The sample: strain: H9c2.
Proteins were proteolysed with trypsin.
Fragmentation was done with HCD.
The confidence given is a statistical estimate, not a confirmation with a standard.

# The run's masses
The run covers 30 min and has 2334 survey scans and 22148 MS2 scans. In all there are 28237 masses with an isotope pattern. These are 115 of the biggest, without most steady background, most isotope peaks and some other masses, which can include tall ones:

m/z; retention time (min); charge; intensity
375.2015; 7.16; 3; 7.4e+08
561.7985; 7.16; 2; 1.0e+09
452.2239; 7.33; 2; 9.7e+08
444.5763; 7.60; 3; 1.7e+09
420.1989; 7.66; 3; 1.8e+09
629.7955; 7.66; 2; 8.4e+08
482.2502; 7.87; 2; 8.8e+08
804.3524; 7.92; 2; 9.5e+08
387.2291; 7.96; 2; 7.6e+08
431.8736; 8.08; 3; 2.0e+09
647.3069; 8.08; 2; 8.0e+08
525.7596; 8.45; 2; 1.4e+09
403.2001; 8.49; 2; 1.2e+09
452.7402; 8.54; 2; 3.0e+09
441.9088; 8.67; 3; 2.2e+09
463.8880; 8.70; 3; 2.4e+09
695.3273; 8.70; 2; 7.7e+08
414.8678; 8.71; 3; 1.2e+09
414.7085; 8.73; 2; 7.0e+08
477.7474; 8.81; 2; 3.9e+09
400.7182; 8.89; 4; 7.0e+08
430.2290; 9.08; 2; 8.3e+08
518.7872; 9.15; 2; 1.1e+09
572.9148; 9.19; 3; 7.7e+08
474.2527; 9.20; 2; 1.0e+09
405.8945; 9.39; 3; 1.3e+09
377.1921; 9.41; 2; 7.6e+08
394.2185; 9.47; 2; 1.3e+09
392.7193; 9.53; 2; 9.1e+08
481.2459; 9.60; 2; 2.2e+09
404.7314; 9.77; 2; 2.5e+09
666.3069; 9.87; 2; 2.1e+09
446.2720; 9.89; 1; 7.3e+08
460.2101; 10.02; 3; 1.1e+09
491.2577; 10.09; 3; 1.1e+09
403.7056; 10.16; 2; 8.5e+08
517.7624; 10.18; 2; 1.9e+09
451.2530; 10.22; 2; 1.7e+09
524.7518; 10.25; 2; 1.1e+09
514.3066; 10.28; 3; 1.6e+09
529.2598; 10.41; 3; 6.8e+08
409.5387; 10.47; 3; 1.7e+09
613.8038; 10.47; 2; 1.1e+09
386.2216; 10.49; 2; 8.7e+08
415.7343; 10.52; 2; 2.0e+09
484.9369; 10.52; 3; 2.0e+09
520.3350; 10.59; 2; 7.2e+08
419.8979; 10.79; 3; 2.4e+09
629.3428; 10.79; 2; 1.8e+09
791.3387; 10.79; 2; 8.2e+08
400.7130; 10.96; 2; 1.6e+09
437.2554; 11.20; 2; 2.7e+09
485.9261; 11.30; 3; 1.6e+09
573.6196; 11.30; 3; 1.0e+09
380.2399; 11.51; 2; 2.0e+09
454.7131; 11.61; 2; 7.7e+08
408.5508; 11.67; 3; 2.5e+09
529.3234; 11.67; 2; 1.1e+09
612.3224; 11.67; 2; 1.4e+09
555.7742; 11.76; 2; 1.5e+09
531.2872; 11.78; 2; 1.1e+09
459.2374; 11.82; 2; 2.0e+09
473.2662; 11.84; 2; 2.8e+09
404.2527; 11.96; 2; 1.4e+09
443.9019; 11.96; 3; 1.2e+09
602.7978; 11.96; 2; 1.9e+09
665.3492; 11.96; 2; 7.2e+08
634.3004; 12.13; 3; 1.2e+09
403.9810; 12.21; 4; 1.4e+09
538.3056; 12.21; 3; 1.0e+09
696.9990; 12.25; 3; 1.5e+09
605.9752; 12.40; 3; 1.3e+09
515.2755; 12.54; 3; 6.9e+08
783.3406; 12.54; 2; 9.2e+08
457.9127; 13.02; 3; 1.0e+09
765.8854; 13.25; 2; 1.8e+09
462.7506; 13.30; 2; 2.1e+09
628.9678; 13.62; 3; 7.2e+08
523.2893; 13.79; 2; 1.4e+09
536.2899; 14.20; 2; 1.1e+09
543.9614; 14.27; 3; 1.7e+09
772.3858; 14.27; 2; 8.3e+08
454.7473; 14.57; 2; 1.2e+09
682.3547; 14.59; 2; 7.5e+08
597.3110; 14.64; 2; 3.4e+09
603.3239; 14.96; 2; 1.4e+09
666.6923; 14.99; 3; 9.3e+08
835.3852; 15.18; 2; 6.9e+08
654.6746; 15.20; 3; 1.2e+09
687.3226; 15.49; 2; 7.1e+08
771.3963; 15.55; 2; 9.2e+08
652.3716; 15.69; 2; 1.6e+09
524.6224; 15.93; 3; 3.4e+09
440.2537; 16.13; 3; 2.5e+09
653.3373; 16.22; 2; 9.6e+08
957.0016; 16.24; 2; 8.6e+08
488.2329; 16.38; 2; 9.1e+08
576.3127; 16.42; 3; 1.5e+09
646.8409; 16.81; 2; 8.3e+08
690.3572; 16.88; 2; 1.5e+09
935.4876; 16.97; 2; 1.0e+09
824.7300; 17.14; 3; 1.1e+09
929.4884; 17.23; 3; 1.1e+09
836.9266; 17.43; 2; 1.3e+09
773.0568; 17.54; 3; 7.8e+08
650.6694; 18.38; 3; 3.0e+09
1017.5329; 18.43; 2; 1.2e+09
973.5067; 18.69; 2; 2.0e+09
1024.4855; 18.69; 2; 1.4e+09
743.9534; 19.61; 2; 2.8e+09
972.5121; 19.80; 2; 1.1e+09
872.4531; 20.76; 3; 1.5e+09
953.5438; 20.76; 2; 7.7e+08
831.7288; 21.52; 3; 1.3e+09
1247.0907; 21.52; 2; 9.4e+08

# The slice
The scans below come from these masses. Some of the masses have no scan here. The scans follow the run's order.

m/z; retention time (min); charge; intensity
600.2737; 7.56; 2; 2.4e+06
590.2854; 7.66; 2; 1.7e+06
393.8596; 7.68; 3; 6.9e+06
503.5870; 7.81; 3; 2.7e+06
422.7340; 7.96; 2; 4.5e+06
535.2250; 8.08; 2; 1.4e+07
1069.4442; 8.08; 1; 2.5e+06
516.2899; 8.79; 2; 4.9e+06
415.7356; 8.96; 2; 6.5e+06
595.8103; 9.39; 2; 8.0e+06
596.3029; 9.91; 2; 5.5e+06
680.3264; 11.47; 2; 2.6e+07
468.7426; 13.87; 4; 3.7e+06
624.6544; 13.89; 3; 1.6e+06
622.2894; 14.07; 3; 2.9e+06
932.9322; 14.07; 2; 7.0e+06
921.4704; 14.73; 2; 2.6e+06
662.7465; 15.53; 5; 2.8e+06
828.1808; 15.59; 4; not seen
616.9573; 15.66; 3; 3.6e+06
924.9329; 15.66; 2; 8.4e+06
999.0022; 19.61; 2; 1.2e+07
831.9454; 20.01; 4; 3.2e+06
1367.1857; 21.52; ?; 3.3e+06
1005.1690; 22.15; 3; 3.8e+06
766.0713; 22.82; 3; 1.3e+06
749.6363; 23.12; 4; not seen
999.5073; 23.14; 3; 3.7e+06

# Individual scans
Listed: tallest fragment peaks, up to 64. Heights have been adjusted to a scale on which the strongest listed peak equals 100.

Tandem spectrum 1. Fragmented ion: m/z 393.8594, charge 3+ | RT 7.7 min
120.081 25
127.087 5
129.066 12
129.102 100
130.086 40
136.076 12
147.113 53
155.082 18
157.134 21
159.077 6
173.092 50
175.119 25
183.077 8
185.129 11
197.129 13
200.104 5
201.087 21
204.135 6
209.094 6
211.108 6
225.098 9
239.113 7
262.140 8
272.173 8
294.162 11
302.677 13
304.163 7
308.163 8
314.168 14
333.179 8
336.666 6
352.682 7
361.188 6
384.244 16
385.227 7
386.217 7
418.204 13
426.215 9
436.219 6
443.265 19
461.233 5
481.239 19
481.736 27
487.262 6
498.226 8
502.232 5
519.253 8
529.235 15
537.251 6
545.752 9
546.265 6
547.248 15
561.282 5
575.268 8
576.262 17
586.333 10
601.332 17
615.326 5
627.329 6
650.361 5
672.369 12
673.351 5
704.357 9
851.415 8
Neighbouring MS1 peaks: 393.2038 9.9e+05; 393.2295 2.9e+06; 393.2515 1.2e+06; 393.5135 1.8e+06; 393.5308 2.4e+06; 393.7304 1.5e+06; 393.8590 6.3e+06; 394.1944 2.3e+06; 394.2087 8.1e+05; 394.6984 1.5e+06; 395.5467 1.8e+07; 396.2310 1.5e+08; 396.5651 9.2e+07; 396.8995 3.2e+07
Peak labels:
147.113 y1
262.140 y2
333.179 y3
461.233 y4
576.262 y5
704.357 y6
352.682 y6^2
426.215 y7^2
201.087 b2
129.102 y1-H2O
130.086 y1-NH3
481.239 y8-H2O^2
481.736 y8-NH3^2
183.077 b2-H2O
173.092 a2
519.253 internal QFKD
120.081 imm(F)
Putative peptide: AEQFKDQADK
ID confidence: firm, 99%
Alternatives: none found

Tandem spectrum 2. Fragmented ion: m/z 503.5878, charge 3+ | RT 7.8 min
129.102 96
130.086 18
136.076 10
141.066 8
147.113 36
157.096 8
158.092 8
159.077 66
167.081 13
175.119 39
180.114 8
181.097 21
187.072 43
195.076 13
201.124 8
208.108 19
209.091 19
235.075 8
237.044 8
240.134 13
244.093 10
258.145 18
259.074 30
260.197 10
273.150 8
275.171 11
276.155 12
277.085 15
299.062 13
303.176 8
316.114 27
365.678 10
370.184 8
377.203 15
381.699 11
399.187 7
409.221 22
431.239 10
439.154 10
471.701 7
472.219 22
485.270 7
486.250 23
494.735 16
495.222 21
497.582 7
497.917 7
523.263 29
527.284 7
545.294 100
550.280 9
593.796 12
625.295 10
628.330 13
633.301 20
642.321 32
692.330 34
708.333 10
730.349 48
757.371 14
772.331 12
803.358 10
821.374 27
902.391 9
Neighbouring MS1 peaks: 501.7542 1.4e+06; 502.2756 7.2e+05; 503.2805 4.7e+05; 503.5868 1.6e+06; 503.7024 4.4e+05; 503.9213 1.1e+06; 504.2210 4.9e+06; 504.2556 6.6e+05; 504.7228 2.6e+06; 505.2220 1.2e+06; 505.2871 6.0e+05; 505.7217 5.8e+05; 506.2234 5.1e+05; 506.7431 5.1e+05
Peak labels:
175.119 y1
431.239 y4
633.301 y6
730.349 y7
365.678 y7^2
550.280 y11^2
593.796 y12^2
642.321 y13^2
158.092 y1-NH3
208.108 b2-H2O
209.091 b2-NH3
381.699 b8-NH3^2
497.582 p-H2O^3
497.917 p-NH3^3
Putative peptide: QPPSGPSKPSDGQAR
ID confidence: firm, 99%
Alternatives: none found
Likely interfering peptide: DAEM[Oxidation]PATEK (2+), giving y1 147.113, b2 187.072, y2 276.155, b3 316.114, y3 377.203, y5 545.294, y6 692.330, y7 821.374

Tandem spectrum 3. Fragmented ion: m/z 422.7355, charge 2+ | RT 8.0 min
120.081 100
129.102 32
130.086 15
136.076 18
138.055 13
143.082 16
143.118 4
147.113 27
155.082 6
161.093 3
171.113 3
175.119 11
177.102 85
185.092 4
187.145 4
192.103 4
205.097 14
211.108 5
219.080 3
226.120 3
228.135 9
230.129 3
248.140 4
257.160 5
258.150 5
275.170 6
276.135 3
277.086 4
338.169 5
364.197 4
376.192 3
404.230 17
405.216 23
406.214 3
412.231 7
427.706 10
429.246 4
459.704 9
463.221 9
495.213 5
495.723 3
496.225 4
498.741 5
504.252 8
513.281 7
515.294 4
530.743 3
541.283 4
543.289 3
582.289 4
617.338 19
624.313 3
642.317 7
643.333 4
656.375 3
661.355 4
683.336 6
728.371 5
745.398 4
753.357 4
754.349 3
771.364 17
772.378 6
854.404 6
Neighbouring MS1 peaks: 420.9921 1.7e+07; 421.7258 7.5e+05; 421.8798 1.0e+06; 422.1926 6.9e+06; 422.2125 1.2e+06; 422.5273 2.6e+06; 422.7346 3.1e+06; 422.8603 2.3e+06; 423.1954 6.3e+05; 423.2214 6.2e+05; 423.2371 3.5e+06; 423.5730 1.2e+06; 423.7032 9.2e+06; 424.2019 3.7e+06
Peak labels:
175.119 y1
376.192 y3
504.252 y4
617.338 y5
745.398 y6
228.135 b2
728.371 y6-NH3
364.197 y6-H2O^2
211.108 b2-NH3
Putative peptide: VQIQSNR
ID confidence: good, 90%
Alternatives: none found

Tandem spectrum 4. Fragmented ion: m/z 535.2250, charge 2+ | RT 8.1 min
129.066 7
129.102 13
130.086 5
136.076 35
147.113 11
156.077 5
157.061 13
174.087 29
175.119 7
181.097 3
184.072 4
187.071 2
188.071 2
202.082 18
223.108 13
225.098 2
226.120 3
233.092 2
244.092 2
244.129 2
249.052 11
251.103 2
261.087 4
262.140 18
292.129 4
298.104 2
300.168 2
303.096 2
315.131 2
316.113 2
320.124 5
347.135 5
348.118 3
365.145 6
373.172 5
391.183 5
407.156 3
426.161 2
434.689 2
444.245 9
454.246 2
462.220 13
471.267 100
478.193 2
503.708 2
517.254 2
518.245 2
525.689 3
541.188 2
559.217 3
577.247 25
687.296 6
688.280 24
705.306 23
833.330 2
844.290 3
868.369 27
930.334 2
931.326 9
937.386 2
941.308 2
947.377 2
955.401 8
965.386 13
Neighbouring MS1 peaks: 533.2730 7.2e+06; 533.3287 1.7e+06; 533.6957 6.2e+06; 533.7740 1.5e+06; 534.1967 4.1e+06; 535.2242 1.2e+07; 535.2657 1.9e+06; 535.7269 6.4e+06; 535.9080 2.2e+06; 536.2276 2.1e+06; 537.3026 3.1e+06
Peak labels:
147.113 y1
262.140 y2
391.183 y3
462.220 y4
577.247 y5
705.306 y6
868.369 y7
434.689 y7^2
955.401 y8
202.082 b2
365.145 b3
129.102 y1-H2O
130.086 y1-NH3
244.129 y2-H2O
373.172 y3-H2O
687.296 y6-H2O
688.280 y6-NH3
937.386 y8-H2O
184.072 b2-H2O
347.135 b3-H2O
348.118 b3-NH3
174.087 a2
187.071 internal DA
223.108 internal SY-CO
233.092 internal SY-H2O
244.092 internal QD
251.103 internal SY
292.129 internal YQ
298.104 internal DAE-H2O
315.131 internal QDA
316.113 internal DAE
407.156 internal YQD
478.193 internal YQDA
136.076 imm(Y)
Putative peptide: NSYQDAEDK
ID confidence: firm, 99%
Alternatives: none found

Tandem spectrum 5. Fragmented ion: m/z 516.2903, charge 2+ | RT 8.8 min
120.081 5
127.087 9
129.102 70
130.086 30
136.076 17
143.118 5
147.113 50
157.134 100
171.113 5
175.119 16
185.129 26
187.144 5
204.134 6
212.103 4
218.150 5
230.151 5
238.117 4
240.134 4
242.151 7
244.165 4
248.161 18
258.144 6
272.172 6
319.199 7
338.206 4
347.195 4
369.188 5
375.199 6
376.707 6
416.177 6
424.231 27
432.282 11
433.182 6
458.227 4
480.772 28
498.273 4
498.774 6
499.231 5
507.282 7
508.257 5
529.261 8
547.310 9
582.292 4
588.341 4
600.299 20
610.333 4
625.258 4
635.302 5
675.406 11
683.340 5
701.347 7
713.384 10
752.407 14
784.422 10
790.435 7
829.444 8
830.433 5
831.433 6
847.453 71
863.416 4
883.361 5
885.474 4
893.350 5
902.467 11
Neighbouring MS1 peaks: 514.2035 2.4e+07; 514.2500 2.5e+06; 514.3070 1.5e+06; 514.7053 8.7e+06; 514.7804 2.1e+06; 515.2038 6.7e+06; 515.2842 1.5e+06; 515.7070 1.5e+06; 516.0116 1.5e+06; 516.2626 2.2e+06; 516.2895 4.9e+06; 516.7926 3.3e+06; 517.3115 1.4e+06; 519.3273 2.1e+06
Peak labels:
147.113 y1
248.161 y2
319.199 y3
432.282 y4
547.310 y5
675.406 y6
338.206 y6^2
790.435 y7
847.453 y8
424.231 y8^2
480.772 y9^2
185.129 b2
242.151 b3
600.299 b6
713.384 b7
784.422 b8
885.474 b9
129.102 y1-H2O
130.086 y1-NH3
230.151 y2-H2O
829.444 y8-H2O
830.433 y8-NH3
582.292 b6-H2O
157.134 a2
507.282 p-H2O^2
143.118 internal LG-CO
171.113 internal LG
416.177 internal GDKD
Putative peptide: ALGDKDLATK
ID confidence: firm, 99%
Alternatives: none found

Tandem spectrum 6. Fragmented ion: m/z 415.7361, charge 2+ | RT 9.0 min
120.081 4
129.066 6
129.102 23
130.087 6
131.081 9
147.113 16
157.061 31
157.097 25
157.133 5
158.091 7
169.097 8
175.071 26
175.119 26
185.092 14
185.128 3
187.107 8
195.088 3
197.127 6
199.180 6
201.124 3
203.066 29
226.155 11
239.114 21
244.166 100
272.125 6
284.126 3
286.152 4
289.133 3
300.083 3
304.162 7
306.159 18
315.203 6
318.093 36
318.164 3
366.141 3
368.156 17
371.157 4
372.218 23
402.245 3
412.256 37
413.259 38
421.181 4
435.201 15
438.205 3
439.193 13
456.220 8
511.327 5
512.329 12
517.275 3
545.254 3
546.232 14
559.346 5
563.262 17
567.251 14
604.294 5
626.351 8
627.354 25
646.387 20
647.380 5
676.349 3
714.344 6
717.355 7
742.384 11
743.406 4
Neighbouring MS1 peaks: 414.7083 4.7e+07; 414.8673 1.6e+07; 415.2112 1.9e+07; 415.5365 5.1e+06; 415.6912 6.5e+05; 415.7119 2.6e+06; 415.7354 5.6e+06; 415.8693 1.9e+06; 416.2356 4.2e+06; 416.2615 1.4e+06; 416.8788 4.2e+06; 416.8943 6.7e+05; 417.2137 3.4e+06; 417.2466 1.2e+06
Peak labels:
147.113 y1
244.166 y2
559.346 y5
372.218 y7^2
185.092 b2
272.125 b3
129.102 y1-H2O
130.087 y1-NH3
226.155 y2-H2O
157.097 a2
Putative peptide: SPSTTLPK
ID confidence: firm, 98%
Alternatives: none found
Likely interfering peptide: THEAQIQEMR (3+), giving y1 175.119, b2 239.114, y2 306.159, b3 368.156, y3 435.201, b4 439.193, y4 563.262, b5 567.251, y5 676.349

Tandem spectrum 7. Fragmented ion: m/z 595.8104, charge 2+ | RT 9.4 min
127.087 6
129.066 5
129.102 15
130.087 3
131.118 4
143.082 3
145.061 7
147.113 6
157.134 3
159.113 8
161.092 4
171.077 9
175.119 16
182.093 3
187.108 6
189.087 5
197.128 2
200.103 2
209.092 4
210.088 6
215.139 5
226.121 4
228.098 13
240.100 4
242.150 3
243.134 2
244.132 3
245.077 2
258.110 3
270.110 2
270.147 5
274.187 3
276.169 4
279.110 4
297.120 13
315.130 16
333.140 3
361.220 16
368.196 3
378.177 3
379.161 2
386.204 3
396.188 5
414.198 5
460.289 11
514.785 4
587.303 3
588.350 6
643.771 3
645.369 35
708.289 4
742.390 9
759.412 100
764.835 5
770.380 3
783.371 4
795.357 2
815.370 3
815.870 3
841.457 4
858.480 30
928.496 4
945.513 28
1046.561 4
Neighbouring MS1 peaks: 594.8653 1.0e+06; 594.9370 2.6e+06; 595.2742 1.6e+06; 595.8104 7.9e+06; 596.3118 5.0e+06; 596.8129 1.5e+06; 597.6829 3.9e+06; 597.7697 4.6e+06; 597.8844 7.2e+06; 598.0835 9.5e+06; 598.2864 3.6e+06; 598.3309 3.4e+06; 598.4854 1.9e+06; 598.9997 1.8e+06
Peak labels:
175.119 y1
274.187 y2
361.220 y3
460.289 y4
588.350 y5
645.369 y6
759.412 y7
858.480 y8
945.513 y9
1046.561 y10
145.061 b2
333.140 b4
742.390 y7-NH3
841.457 y8-NH3
228.098 b3-H2O
315.130 b4-H2O
414.198 b5-H2O
587.303 p-NH3^2
159.113 internal SV-CO
161.092 internal ST-CO
171.077 internal ST-H2O
187.108 internal SV
189.087 internal ST
Putative peptide: GSTSVNGQVSVR
ID confidence: firm, 99%
Alternatives: none found

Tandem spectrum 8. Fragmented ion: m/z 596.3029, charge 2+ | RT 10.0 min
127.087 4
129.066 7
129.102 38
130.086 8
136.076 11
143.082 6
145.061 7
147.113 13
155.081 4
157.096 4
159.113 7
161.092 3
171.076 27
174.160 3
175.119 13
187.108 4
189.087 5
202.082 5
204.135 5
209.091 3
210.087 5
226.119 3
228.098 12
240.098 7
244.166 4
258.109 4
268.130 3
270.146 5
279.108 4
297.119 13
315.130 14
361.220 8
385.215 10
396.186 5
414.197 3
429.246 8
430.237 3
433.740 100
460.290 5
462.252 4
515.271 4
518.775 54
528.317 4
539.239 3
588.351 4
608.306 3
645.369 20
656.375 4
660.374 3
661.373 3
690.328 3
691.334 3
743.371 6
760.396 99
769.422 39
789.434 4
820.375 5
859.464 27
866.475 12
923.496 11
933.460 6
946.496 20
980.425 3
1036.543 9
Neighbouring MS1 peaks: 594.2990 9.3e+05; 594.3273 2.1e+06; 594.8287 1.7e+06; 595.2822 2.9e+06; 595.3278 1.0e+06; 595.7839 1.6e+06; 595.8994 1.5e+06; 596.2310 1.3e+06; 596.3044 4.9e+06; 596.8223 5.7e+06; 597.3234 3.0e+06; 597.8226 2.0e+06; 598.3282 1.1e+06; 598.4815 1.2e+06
Relative to scan 7, this peptide measures about 0.99 Da heavier. Recurring here: scan 7's b2, y1, y3, y4, y5 and y6. Moved by the same mass: that scan's y7 to 760.396, y8 to 859.464, y9 to 946.496.
Peak labels:
175.119 y1
361.220 y3
460.290 y4
588.351 y5
645.369 y6
760.396 y7
859.464 y8
430.237 y8^2
946.496 y9
145.061 b2
743.371 y7-NH3
515.271 y10-H2O^2
228.098 b3-H2O
315.130 b4-H2O
414.197 b5-H2O
Putative peptide: GSTSVN[Deamidated]GQVSVR
ID confidence: firm, 99%
Alternatives: none found

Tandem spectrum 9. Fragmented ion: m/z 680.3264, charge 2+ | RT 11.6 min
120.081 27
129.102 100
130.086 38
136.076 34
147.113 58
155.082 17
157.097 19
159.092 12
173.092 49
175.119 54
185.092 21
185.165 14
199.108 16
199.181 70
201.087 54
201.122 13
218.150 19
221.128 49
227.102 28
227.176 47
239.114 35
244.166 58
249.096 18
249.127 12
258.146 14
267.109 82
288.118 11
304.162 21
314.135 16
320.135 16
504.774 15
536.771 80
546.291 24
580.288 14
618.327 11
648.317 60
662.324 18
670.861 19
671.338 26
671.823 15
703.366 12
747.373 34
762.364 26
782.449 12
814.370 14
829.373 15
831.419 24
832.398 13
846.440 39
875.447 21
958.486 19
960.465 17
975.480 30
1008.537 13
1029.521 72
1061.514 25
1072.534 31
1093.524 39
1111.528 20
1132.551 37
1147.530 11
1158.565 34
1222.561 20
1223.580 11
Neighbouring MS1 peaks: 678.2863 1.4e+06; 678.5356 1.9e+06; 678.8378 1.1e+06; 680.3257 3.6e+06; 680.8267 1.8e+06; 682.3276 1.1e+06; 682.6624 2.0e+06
Peak labels:
147.113 y1
244.166 y2
618.327 y5
747.373 y6
846.440 y7
975.480 y8
1072.534 y9
536.771 y9^2
580.288 y10^2
201.087 b2
288.118 b3
129.102 y1-H2O
130.086 y1-NH3
1008.537 y9-CH4SO
504.774 y9-CH4SO^2
173.092 a2
314.135 internal ESP
Putative peptide: AESPEVEM[Oxidation]NLPK
ID confidence: firm, 99%
Alternatives: none found
Likely interfering peptide: HEAM[Oxidation]ITDLEER (2+), giving y1 175.119, b2 267.109, y2 304.162, y4 546.291, y6 762.364, y7 875.447, y9 1093.524, y10 1222.561

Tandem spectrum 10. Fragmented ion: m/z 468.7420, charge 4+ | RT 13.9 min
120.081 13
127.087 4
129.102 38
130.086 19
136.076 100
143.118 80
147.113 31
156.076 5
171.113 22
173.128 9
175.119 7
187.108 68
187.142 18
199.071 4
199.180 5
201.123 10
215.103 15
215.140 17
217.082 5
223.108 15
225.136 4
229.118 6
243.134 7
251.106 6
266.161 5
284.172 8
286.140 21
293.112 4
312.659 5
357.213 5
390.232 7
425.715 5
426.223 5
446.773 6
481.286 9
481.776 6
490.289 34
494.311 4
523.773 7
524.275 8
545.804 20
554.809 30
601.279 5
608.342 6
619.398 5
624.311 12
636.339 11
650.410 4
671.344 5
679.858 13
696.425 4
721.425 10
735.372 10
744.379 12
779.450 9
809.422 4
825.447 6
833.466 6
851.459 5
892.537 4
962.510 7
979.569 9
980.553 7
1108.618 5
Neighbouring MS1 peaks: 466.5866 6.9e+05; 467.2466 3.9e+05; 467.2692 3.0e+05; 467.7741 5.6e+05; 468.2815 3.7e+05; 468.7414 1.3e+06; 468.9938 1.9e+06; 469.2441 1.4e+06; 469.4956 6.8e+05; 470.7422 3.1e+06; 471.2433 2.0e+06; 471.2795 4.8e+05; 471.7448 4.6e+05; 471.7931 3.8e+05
Peak labels:
147.113 y1
284.172 y2
494.311 y4
650.410 y5
779.450 y6
390.232 y6^2
892.537 y7
446.773 y7^2
979.569 y8
490.289 y8^2
1108.618 y9
554.809 y9^2
636.339 y10^2
679.858 y11^2
744.379 y12^2
171.113 b2
286.140 b3
601.279 b6
129.102 y1-H2O
130.086 y1-NH3
266.161 y2-H2O
481.286 y8-H2O^2
481.776 y8-NH3^2
545.804 y9-H2O^2
671.344 y11-NH3^2
735.372 y12-H2O^2
143.118 a2
173.128 internal SL-CO
187.108 internal DV-CO
199.071 internal ES-H2O
201.123 internal SL
215.103 internal DV
215.140 internal LE-CO
217.082 internal ES
229.118 internal LD
243.134 internal LE
293.112 internal YE
136.076 imm(Y)
Putative peptide: GLDVESYESLERPLHK
ID confidence: firm, 99%
Alternatives: none found

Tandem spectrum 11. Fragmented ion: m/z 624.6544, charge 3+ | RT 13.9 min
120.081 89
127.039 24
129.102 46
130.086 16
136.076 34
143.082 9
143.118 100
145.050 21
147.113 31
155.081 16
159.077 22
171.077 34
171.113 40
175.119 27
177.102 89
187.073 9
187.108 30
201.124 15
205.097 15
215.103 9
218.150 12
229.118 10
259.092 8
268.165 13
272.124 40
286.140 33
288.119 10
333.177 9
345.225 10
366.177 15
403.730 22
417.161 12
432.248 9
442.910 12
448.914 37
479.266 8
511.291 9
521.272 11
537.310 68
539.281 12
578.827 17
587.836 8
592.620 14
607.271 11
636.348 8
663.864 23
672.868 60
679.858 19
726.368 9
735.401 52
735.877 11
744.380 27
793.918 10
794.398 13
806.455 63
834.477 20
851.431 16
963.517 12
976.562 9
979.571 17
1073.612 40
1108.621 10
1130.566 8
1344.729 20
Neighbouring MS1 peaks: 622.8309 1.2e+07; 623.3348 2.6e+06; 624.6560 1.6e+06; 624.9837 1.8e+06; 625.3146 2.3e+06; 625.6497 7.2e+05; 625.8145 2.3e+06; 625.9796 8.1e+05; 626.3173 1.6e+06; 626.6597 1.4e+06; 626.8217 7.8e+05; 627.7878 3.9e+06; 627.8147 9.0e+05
Same neutral mass as scan 10, in a different charge state and at about the same time. Shared peaks include scan 10's b2, b3, y1, y8, y9, y10^2, y11^2 and y12^2.
Peak labels:
147.113 y1
979.571 y8
1108.621 y9
636.348 y10^2
679.858 y11^2
744.380 y12^2
793.918 y13^2
851.431 y14^2
171.113 b2
286.140 b3
129.102 y1-H2O
130.086 y1-NH3
735.877 y12-NH3^2
143.118 a2
136.076 imm(Y)
Putative peptide: GLDVESYESLERPLHK
ID confidence: firm, 99%
Alternatives: none found

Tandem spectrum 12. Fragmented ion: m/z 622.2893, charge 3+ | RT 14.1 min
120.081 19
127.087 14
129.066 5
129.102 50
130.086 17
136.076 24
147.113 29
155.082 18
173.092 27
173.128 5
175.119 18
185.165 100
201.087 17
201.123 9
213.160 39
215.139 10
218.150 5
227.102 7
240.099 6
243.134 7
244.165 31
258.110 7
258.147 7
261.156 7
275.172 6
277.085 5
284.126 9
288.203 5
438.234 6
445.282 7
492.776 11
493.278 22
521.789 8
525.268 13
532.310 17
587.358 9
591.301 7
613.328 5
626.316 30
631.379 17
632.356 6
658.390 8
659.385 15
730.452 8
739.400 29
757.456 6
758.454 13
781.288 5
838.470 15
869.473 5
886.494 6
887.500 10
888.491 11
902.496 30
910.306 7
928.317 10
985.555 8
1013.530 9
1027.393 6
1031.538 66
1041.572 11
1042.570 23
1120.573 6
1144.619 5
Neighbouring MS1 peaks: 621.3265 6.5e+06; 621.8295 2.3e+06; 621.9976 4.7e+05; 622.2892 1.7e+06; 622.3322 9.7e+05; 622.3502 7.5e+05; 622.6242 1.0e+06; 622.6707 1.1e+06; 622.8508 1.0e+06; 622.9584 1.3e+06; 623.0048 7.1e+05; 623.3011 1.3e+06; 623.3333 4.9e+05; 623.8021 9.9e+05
Peak labels:
147.113 y1
275.172 y2
438.234 y3
525.268 y4
626.316 y5
739.400 y6
838.470 y7
928.317 b7
1027.393 b8
129.102 y1-H2O
130.086 y1-NH3
258.147 y2-NH3
910.306 b7-H2O
136.076 imm(Y)
Putative peptide: YEM[Oxidation]EETEVVITSYQK
ID confidence: firm, 99%
Alternatives: none found

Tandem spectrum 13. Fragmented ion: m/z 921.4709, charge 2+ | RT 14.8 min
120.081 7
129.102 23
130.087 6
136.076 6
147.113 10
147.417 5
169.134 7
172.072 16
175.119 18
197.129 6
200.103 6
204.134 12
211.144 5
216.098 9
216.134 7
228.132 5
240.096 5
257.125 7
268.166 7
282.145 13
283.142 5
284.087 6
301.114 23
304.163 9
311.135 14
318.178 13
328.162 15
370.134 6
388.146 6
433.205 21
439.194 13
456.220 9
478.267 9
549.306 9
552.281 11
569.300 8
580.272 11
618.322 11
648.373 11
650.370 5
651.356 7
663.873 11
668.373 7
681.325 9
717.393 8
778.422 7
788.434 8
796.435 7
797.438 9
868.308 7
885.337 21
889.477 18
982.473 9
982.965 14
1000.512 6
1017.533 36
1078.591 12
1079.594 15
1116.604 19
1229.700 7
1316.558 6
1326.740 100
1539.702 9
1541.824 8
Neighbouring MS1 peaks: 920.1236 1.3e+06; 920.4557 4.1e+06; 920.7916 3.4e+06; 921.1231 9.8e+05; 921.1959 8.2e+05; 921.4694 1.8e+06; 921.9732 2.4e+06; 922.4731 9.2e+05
Peak labels:
175.119 y1
618.322 y5
717.393 y6
788.434 y7
889.477 y8
1017.533 y9
1116.604 y10
1229.700 y11
1326.740 y12
663.873 y12^2
1541.824 y14
172.072 b2
301.114 b3
388.146 b4
1000.512 y9-NH3
284.087 b3-NH3
370.134 b4-H2O
211.144 internal PL
216.098 internal SQ
Putative peptide: NGESQPLVQTAVTNIDR
ID confidence: firm, 99%
Alternatives: none found

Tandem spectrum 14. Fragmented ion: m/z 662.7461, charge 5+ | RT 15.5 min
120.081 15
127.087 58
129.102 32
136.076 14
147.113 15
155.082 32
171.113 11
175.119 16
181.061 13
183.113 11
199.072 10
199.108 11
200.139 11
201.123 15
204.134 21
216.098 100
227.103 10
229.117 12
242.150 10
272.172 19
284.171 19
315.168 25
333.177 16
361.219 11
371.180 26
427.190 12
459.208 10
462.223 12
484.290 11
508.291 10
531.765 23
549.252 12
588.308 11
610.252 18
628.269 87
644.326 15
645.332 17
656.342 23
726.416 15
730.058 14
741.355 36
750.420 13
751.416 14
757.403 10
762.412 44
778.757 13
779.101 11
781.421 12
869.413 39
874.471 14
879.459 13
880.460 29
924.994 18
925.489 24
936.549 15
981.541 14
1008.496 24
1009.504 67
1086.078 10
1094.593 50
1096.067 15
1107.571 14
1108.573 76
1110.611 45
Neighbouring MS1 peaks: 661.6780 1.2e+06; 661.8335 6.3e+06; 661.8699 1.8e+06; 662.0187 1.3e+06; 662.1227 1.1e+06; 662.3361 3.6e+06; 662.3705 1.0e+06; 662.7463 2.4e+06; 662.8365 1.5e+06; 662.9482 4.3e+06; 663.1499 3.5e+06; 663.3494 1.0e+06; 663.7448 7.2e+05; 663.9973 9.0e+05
Peak labels:
147.113 y1
284.171 y2
484.290 y4
726.416 y6
936.549 y8
1110.611 y10
781.421 y14^2
874.471 y16^2
924.994 y17^2
981.541 y18^2
1094.593 y20^2
730.058 y20^3
762.412 y21^3
427.190 b4
628.269 b6
741.355 b7
371.180 b7^2
869.413 b8
129.102 y1-H2O
1086.078 y20-NH3^2
610.252 b6-H2O
127.087 internal GP-CO
155.082 internal GP
183.113 internal IS-H2O
199.108 internal PE-CO
201.123 internal IS
227.103 internal PE
242.150 internal IQ
925.489 y17^2 iso1
Putative peptide: HTSTSNIQVGPPELTSVSNHISSPLELSIHK
ID confidence: firm, 99%
Alternatives: none found
Likely interfering peptide: SQVEEELFSVR (2+), giving y1 175.119, b2 216.098, b3 315.168, y3 361.219, y4 508.291, y6 750.420, y7 879.459, y8 1008.496, y9 1107.571

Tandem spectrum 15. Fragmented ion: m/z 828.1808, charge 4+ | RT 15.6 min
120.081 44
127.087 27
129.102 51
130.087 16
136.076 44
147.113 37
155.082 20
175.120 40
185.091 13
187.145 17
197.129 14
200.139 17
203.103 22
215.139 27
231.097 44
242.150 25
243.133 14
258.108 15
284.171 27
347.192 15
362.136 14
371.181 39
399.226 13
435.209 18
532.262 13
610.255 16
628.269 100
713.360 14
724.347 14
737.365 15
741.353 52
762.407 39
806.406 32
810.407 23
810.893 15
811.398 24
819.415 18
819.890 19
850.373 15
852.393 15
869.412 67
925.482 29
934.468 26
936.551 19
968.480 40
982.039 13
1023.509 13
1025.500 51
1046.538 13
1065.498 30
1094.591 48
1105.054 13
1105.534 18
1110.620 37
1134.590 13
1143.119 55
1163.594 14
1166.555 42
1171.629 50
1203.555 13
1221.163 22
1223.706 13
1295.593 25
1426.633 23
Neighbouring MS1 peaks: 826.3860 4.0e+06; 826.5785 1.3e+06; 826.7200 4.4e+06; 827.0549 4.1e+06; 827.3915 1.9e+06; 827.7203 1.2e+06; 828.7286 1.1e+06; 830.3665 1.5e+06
Same neutral mass as scan 14, at another charge and at about the same time. Shared peaks include scan 14's b7^2, b8, y1, y2, y8, y10, y20^2 and y21^3.
Peak labels:
147.113 y1
284.171 y2
936.551 y8
1110.620 y10
1223.706 y11
1094.591 y20^2
1143.119 y21^2
762.407 y21^3
1171.629 y22^2
1221.163 y23^2
628.269 b6
741.353 b7
371.181 b7^2
869.412 b8
435.209 b8^2
968.480 b9
1025.500 b10
129.102 y1-H2O
130.087 y1-NH3
1134.590 y21-NH3^2
610.255 b6-H2O
852.393 b8-NH3
1105.534 b11-NH3
713.360 a7
127.087 internal GP-CO
155.082 internal GP
185.091 internal SP
187.145 internal LT-CO
197.129 internal LT-H2O
215.139 internal LT
242.150 internal IQ
243.133 internal EL
Putative peptide: HTSTSNIQVGPPELTSVSNHISSPLELSIHK
ID confidence: good, 90%
Alternatives: none found

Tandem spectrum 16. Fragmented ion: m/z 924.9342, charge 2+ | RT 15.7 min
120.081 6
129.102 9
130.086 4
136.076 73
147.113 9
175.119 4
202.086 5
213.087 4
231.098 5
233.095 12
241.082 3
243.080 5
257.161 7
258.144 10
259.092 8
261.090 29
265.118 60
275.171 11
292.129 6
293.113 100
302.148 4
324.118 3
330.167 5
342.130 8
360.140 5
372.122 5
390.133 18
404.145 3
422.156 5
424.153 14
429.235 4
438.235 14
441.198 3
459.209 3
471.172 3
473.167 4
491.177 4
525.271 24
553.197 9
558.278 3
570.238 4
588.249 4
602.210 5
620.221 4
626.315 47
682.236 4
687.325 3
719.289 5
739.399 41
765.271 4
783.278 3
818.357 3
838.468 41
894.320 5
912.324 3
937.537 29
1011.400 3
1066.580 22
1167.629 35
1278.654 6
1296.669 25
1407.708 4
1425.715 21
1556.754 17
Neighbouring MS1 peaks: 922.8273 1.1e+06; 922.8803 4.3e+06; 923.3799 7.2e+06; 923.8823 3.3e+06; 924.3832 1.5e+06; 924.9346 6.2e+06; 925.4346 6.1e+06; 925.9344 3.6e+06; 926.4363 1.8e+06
Compared with scan 12, this peptide measures about 15.99 Da lighter. Shared peaks include that scan's y1, y2, y3, y4, y5, y6 and y7. Shifted by that mass: that scan's b7 to 912.324, b8 to 1011.400.
Peak labels:
147.113 y1
275.171 y2
438.235 y3
525.271 y4
626.315 y5
739.399 y6
838.468 y7
937.537 y8
1066.580 y9
1167.629 y10
1296.669 y11
1425.715 y12
1556.754 y13
293.113 b2
424.153 b3
553.197 b4
682.236 b5
912.324 b7
1011.400 b8
129.102 y1-H2O
130.086 y1-NH3
257.161 y2-H2O
258.144 y2-NH3
1278.654 y11-H2O
1407.708 y12-H2O
765.271 b6-H2O
894.320 b7-H2O
265.118 a2
213.087 internal ET-H2O
231.098 internal ET
233.095 internal EM-CO
241.082 internal EE-H2O
243.080 internal EM-H2O
259.092 internal EE
261.090 internal EM
292.129 internal YQ
330.167 internal TEV
342.130 internal EET-H2O
360.140 internal EET
372.122 internal EME-H2O
390.133 internal EME
429.235 internal TEVV
459.209 internal ETEV
491.177 internal MEET
136.076 imm(Y)
Putative peptide: YEMEETEVVITSYQK
ID confidence: firm, 99%
Alternatives: none found

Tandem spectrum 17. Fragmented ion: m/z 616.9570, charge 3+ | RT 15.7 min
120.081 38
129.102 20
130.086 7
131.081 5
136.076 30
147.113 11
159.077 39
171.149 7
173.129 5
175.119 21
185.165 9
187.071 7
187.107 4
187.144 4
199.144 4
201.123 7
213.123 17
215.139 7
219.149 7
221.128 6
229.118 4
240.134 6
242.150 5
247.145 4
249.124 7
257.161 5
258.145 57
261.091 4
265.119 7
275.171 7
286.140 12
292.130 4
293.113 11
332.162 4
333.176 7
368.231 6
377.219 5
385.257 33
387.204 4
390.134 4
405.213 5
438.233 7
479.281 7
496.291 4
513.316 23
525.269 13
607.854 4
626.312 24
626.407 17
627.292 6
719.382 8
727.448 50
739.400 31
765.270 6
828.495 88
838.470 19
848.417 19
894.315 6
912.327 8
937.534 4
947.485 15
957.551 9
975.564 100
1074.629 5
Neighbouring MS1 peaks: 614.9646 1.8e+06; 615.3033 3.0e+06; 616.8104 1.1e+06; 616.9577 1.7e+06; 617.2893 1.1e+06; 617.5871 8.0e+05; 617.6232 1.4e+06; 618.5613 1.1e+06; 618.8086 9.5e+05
The same neutral mass as scan 16, at another charge and at about the same time. The peaks in common include that scan's y1, y2, y3, y4, y5, y6, y7 and y8.
Peak labels:
147.113 y1
275.171 y2
438.233 y3
525.269 y4
626.312 y5
739.400 y6
838.470 y7
937.534 y8
293.113 b2
912.327 b7
129.102 y1-H2O
130.086 y1-NH3
257.161 y2-H2O
258.145 y2-NH3
765.270 b6-H2O
894.315 b7-H2O
265.119 a2
390.134 internal EME
136.076 imm(Y)
Putative peptide: YEMEETEVVITSYQK
ID confidence: firm, 99%
Alternatives: none found
Likely interfering peptide: ADVVESWIGEK (2+), giving b2 187.071, b3 286.140, y3 333.176, y7 848.417, y8 947.485

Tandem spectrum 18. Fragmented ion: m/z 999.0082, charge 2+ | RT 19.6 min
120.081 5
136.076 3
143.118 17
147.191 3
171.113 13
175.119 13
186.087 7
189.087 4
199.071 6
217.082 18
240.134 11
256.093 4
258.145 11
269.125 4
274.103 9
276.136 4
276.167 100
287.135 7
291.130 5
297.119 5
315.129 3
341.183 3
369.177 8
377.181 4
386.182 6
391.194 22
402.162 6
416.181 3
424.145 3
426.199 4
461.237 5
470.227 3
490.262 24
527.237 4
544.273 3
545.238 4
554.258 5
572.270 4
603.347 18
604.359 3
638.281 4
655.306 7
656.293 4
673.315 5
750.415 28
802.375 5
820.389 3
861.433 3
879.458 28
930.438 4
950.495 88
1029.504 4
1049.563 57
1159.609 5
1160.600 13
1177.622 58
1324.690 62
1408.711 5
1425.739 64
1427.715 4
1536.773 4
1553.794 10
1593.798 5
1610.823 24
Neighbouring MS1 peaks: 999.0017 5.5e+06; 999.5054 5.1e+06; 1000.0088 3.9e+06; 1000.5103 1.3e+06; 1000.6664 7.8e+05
Peak labels:
175.119 y1
276.167 y2
391.194 y3
490.262 y4
603.347 y5
750.415 y6
879.458 y7
950.495 y8
1049.563 y9
1177.622 y10
1324.690 y11
1425.739 y12
1553.794 y13
1610.823 y14
171.113 b2
258.145 b3
572.270 b6
673.315 b7
820.389 b8
1159.609 y10-H2O
1160.600 y10-NH3
1408.711 y12-NH3
1536.773 y13-NH3
1593.798 y14-NH3
240.134 b3-H2O
369.177 b4-H2O
426.199 b5-H2O
554.258 b6-H2O
655.306 b7-H2O
656.293 b7-NH3
802.375 b8-H2O
930.438 b9-H2O
1029.504 b10-H2O
143.118 a2
544.273 a6
186.087 internal GQ
189.087 internal SE-CO
199.071 internal SE-H2O
217.082 internal SE
256.093 internal SEG-H2O
269.125 internal GQT-H2O
274.103 internal SEG
276.136 internal FQ
287.135 internal GQT
297.119 internal EGQ-H2O
315.129 internal EGQ
377.181 internal QTF
402.162 internal SEGQ
461.237 internal AEFI
120.081 imm(F)
Putative peptide: GLSEGQTFQVAEFIVDTR
ID confidence: firm, 99%
Alternatives: none found

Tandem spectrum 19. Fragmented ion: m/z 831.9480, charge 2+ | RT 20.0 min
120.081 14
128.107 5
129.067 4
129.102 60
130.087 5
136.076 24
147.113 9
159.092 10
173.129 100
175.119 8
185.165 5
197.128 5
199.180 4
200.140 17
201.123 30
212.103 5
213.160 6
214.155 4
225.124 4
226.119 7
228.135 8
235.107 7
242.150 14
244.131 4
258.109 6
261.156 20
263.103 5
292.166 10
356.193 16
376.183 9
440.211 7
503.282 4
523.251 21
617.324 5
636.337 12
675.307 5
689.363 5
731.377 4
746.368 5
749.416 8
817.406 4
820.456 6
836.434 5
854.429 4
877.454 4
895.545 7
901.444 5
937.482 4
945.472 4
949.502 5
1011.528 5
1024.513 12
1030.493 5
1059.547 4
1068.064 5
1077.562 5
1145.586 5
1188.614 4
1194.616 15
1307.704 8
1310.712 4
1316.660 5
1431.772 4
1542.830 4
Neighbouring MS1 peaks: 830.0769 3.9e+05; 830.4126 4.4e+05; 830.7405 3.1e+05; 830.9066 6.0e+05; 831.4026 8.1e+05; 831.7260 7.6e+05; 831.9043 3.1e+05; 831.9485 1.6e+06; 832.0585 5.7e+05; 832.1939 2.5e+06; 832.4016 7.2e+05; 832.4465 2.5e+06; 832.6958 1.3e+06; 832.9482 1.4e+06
Peak labels:
147.113 y1
503.282 y4
689.363 y5
836.434 y6
937.482 y7
1024.513 y8
1194.616 y10
1307.704 y11
228.135 b2
356.193 b3
129.102 y1-H2O
130.087 y1-NH3
200.140 a2
120.081 imm(F)
159.092 imm(W)
Putative peptide: NLQLGISTFWNLEK
ID confidence: firm, 99%
Alternatives: none found
Likely interfering peptide: SIVDYKPNLDLLEQQHQLIQEALIFDNK (4+), giving b2 201.123, y2 261.156, y3 376.183, y4 523.251, y5 636.337, y6 749.416, y7 820.456, y8 949.502, y9 1077.562, b10 1145.586

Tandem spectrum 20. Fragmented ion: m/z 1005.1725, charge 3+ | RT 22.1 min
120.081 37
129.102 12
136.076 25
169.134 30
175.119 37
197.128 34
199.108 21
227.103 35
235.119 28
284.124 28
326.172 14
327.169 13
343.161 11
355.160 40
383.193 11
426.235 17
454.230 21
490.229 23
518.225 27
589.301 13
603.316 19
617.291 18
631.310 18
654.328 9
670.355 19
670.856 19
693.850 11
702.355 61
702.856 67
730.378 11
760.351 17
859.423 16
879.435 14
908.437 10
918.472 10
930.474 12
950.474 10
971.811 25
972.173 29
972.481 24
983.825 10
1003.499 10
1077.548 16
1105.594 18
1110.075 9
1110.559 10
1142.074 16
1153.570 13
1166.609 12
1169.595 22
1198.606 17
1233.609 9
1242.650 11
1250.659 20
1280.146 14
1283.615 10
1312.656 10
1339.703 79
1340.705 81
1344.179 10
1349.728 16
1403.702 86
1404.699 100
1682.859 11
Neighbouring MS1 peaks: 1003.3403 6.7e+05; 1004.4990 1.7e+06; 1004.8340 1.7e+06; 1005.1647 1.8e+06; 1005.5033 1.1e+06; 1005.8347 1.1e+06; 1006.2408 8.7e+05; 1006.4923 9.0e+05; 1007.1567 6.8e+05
Peak labels:
175.119 y1
1169.595 y9
1403.702 y11
702.355 y11^2
930.474 y15^2
1077.548 y17^2
1142.074 y18^2
1198.606 y19^2
1280.146 y20^2
1344.179 y22^2
971.811 y24^3
197.128 b2
326.172 b3
383.193 b4
454.230 b5
617.291 b6
730.378 b7
859.423 b8
1153.570 b10
1105.594 y9-CH4SO
1242.650 y10-CH4SO
1339.703 y11-CH4SO
670.355 y11-CH4SO^2
693.850 y11-NH3^2
1166.609 y19-CH4SO^2
169.134 a2
426.235 a5
589.301 a6
284.124 internal PEG
355.160 internal PEGA
518.225 internal PEGAY
631.310 internal PEGAYL
120.081 imm(F)
136.076 imm(Y)
670.856 y11-CH4SO^2 iso1
702.856 y11^2 iso1
1340.705 y11-CH4SO iso1
1404.699 y11 iso1
Putative peptide: VPEGAYLEFFIDN[Deamidated]IPHSM[Oxidation]EYEILIR as its M+1 isotope
ID confidence: good, 85%
Alternatives: none found

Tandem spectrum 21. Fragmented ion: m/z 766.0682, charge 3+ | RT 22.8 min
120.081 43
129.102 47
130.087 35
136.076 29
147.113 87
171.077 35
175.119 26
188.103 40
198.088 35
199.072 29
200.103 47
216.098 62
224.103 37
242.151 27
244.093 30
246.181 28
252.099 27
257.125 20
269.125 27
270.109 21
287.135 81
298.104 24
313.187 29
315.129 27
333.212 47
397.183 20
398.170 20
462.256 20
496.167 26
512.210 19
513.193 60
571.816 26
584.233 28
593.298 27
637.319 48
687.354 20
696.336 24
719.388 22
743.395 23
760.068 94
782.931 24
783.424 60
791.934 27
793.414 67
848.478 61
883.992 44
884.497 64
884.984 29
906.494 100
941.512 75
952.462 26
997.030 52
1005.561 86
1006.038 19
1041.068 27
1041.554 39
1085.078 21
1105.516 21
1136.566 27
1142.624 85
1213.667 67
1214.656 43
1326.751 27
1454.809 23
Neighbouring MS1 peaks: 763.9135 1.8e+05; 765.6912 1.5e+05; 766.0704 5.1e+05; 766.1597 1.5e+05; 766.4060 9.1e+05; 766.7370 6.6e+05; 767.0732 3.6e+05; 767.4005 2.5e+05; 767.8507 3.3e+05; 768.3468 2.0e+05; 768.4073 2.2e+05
Peak labels:
147.113 y1
246.181 y2
333.212 y3
462.256 y4
593.298 y5
793.414 y7
906.494 y8
1005.561 y9
1142.624 y10
571.816 y10^2
1213.667 y11
1326.751 y12
1454.809 y13
791.934 y14^2
848.478 y15^2
883.992 y16^2
941.512 y17^2
1041.068 y19^2
216.098 b2
287.135 b3
129.102 y1-H2O
130.087 y1-NH3
719.388 y13-NH3^2
782.931 y14-H2O^2
783.424 y14-NH3^2
997.030 y18-NH3^2
198.088 b2-H2O
199.072 b2-NH3
269.125 b3-H2O
270.109 b3-NH3
397.183 b4-H2O
398.170 b4-NH3
512.210 b5-H2O
513.193 b5-NH3
584.233 b6-NH3
696.336 b7-H2O
952.462 b9-H2O
1136.566 b11-H2O
637.319 b12-H2O^2
687.354 b13-NH3^2
743.395 b14-H2O^2
188.103 a2
760.068 p-H2O^3
200.103 internal AQ
242.151 internal LQ
244.093 internal QD
257.125 internal QQ
313.187 internal ALQ
315.129 internal AQD
884.497 y16^2 iso1
Putative peptide: QSAQDALQQLAHVLSLMESVK
ID confidence: firm, 99%
Alternatives: none found

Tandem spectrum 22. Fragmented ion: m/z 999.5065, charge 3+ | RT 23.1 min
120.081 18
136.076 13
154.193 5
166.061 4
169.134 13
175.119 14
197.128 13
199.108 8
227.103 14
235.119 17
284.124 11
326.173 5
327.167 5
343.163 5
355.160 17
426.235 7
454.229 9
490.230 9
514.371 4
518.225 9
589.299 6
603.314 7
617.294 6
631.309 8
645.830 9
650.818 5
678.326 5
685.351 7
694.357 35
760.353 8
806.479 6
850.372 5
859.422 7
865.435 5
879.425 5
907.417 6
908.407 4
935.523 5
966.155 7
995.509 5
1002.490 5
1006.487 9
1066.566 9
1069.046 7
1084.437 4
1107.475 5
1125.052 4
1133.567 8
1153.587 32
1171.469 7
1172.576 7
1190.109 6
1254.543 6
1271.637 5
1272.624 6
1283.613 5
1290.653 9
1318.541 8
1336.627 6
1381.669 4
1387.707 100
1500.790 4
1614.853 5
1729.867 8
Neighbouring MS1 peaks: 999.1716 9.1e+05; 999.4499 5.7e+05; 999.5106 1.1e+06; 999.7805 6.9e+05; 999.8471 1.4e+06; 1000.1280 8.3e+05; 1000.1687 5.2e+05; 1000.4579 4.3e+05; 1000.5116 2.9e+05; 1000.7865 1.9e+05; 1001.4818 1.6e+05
Peak labels:
175.119 y1
514.371 y4
806.479 y6
935.523 y7
1066.566 y8
1153.587 y9
1290.653 y10
645.830 y10^2
1387.707 y11
694.357 y11^2
1500.790 y12
1729.867 y14
865.435 y14^2
995.509 y16^2
1069.046 y17^2
1133.567 y18^2
1190.109 y19^2
1271.637 y20^2
197.128 b2
326.173 b3
454.229 b5
617.294 b6
859.422 b8
1006.487 b9
1381.669 b12
685.351 y11-H2O^2
1125.052 y18-NH3^2
169.134 a2
426.235 a5
589.299 a6
199.108 internal PE-CO
227.103 internal PE
235.119 internal PH
284.124 internal PEG
343.163 internal IDN
355.160 internal PEGA
490.230 internal FIDN
518.225 internal PEGAY
631.309 internal PEGAYL
120.081 imm(F)
136.076 imm(Y)
Putative peptide: VPEGAYLEFFIDNIPHSMEYEILIR as its M+1 isotope
ID confidence: firm, 99%
Alternatives: none found

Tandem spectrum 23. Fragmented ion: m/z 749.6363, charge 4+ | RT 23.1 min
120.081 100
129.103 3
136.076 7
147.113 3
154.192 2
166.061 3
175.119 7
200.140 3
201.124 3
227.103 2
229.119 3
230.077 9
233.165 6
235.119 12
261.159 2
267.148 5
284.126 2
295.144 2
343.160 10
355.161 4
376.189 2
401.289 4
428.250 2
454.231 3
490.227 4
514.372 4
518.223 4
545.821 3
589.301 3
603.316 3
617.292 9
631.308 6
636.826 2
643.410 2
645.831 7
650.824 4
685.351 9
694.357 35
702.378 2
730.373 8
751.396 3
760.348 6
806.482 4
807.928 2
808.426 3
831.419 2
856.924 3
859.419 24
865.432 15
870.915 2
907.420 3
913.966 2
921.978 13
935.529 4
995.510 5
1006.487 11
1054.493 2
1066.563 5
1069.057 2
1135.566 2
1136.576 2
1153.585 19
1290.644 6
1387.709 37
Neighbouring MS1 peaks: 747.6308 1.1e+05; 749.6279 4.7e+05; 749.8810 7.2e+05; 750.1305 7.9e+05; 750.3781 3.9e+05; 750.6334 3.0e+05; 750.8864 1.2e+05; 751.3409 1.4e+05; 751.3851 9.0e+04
Peak labels:
175.119 y1
401.289 y3
514.372 y4
643.410 y5
806.482 y6
935.529 y7
1066.563 y8
1153.585 y9
1290.644 y10
645.831 y10^2
1387.709 y11
694.357 y11^2
807.928 y13^2
865.432 y14^2
921.978 y15^2
995.510 y16^2
1069.057 y17^2
454.231 b5
617.292 b6
730.373 b7
859.419 b8
1006.487 b9
1136.576 y9-NH3
636.826 y10-H2O^2
685.351 y11-H2O^2
856.924 y14-NH3^2
1135.566 b10-H2O
589.301 a6
201.124 internal ID-CO
227.103 internal PE
229.119 internal ID
230.077 internal DN
233.165 internal FI-CO
235.119 internal PH
261.159 internal FI
267.148 internal FF-CO
284.126 internal PEG
295.144 internal FF
343.160 internal IDN
355.161 internal PEGA
376.189 internal FID
518.223 internal PEGAY
631.308 internal PEGAYL
120.081 imm(F)
136.076 imm(Y)
808.426 y13^2 iso1
Putative peptide: VPEGAYLEFFIDNIPHSMEYEILIR
ID confidence: good, 90%
Alternatives: none found

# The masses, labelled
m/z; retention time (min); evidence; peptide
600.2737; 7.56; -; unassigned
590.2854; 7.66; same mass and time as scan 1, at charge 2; AEQFKDQADK
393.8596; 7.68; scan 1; AEQFKDQADK
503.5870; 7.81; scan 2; QPPSGPSKPSDGQAR
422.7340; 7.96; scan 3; VQIQSNR
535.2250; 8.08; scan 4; NSYQDAEDK
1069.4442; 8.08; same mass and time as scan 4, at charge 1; NSYQDAEDK
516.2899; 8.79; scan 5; ALGDKDLATK
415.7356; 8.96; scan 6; SPSTTLPK
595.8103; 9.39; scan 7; GSTSVNGQVSVR
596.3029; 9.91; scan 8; GSTSVN[Deamidated]GQVSVR
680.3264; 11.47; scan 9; AESPEVEM[Oxidation]NLPK
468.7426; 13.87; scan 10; GLDVESYESLERPLHK
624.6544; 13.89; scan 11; GLDVESYESLERPLHK
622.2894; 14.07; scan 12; YEM[Oxidation]EETEVVITSYQK
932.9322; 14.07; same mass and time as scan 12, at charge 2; YEM[Oxidation]EETEVVITSYQK
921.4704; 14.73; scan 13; NGESQPLVQTAVTNIDR
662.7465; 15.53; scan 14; HTSTSNIQVGPPELTSVSNHISSPLELSIHK
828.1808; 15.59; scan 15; HTSTSNIQVGPPELTSVSNHISSPLELSIHK
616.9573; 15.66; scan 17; YEMEETEVVITSYQK
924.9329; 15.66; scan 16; YEMEETEVVITSYQK
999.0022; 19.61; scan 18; GLSEGQTFQVAEFIVDTR
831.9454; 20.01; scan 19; NLQLGISTFWNLEK
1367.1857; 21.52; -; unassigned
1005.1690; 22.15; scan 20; VPEGAYLEFFIDN[Deamidated]IPHSM[Oxidation]EYEILIR as its M+1 isotope
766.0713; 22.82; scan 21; QSAQDALQQLAHVLSLMESVK
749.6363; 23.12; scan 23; VPEGAYLEFFIDNIPHSMEYEILIR
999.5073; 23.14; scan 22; VPEGAYLEFFIDNIPHSMEYEILIR as its M+1 isotope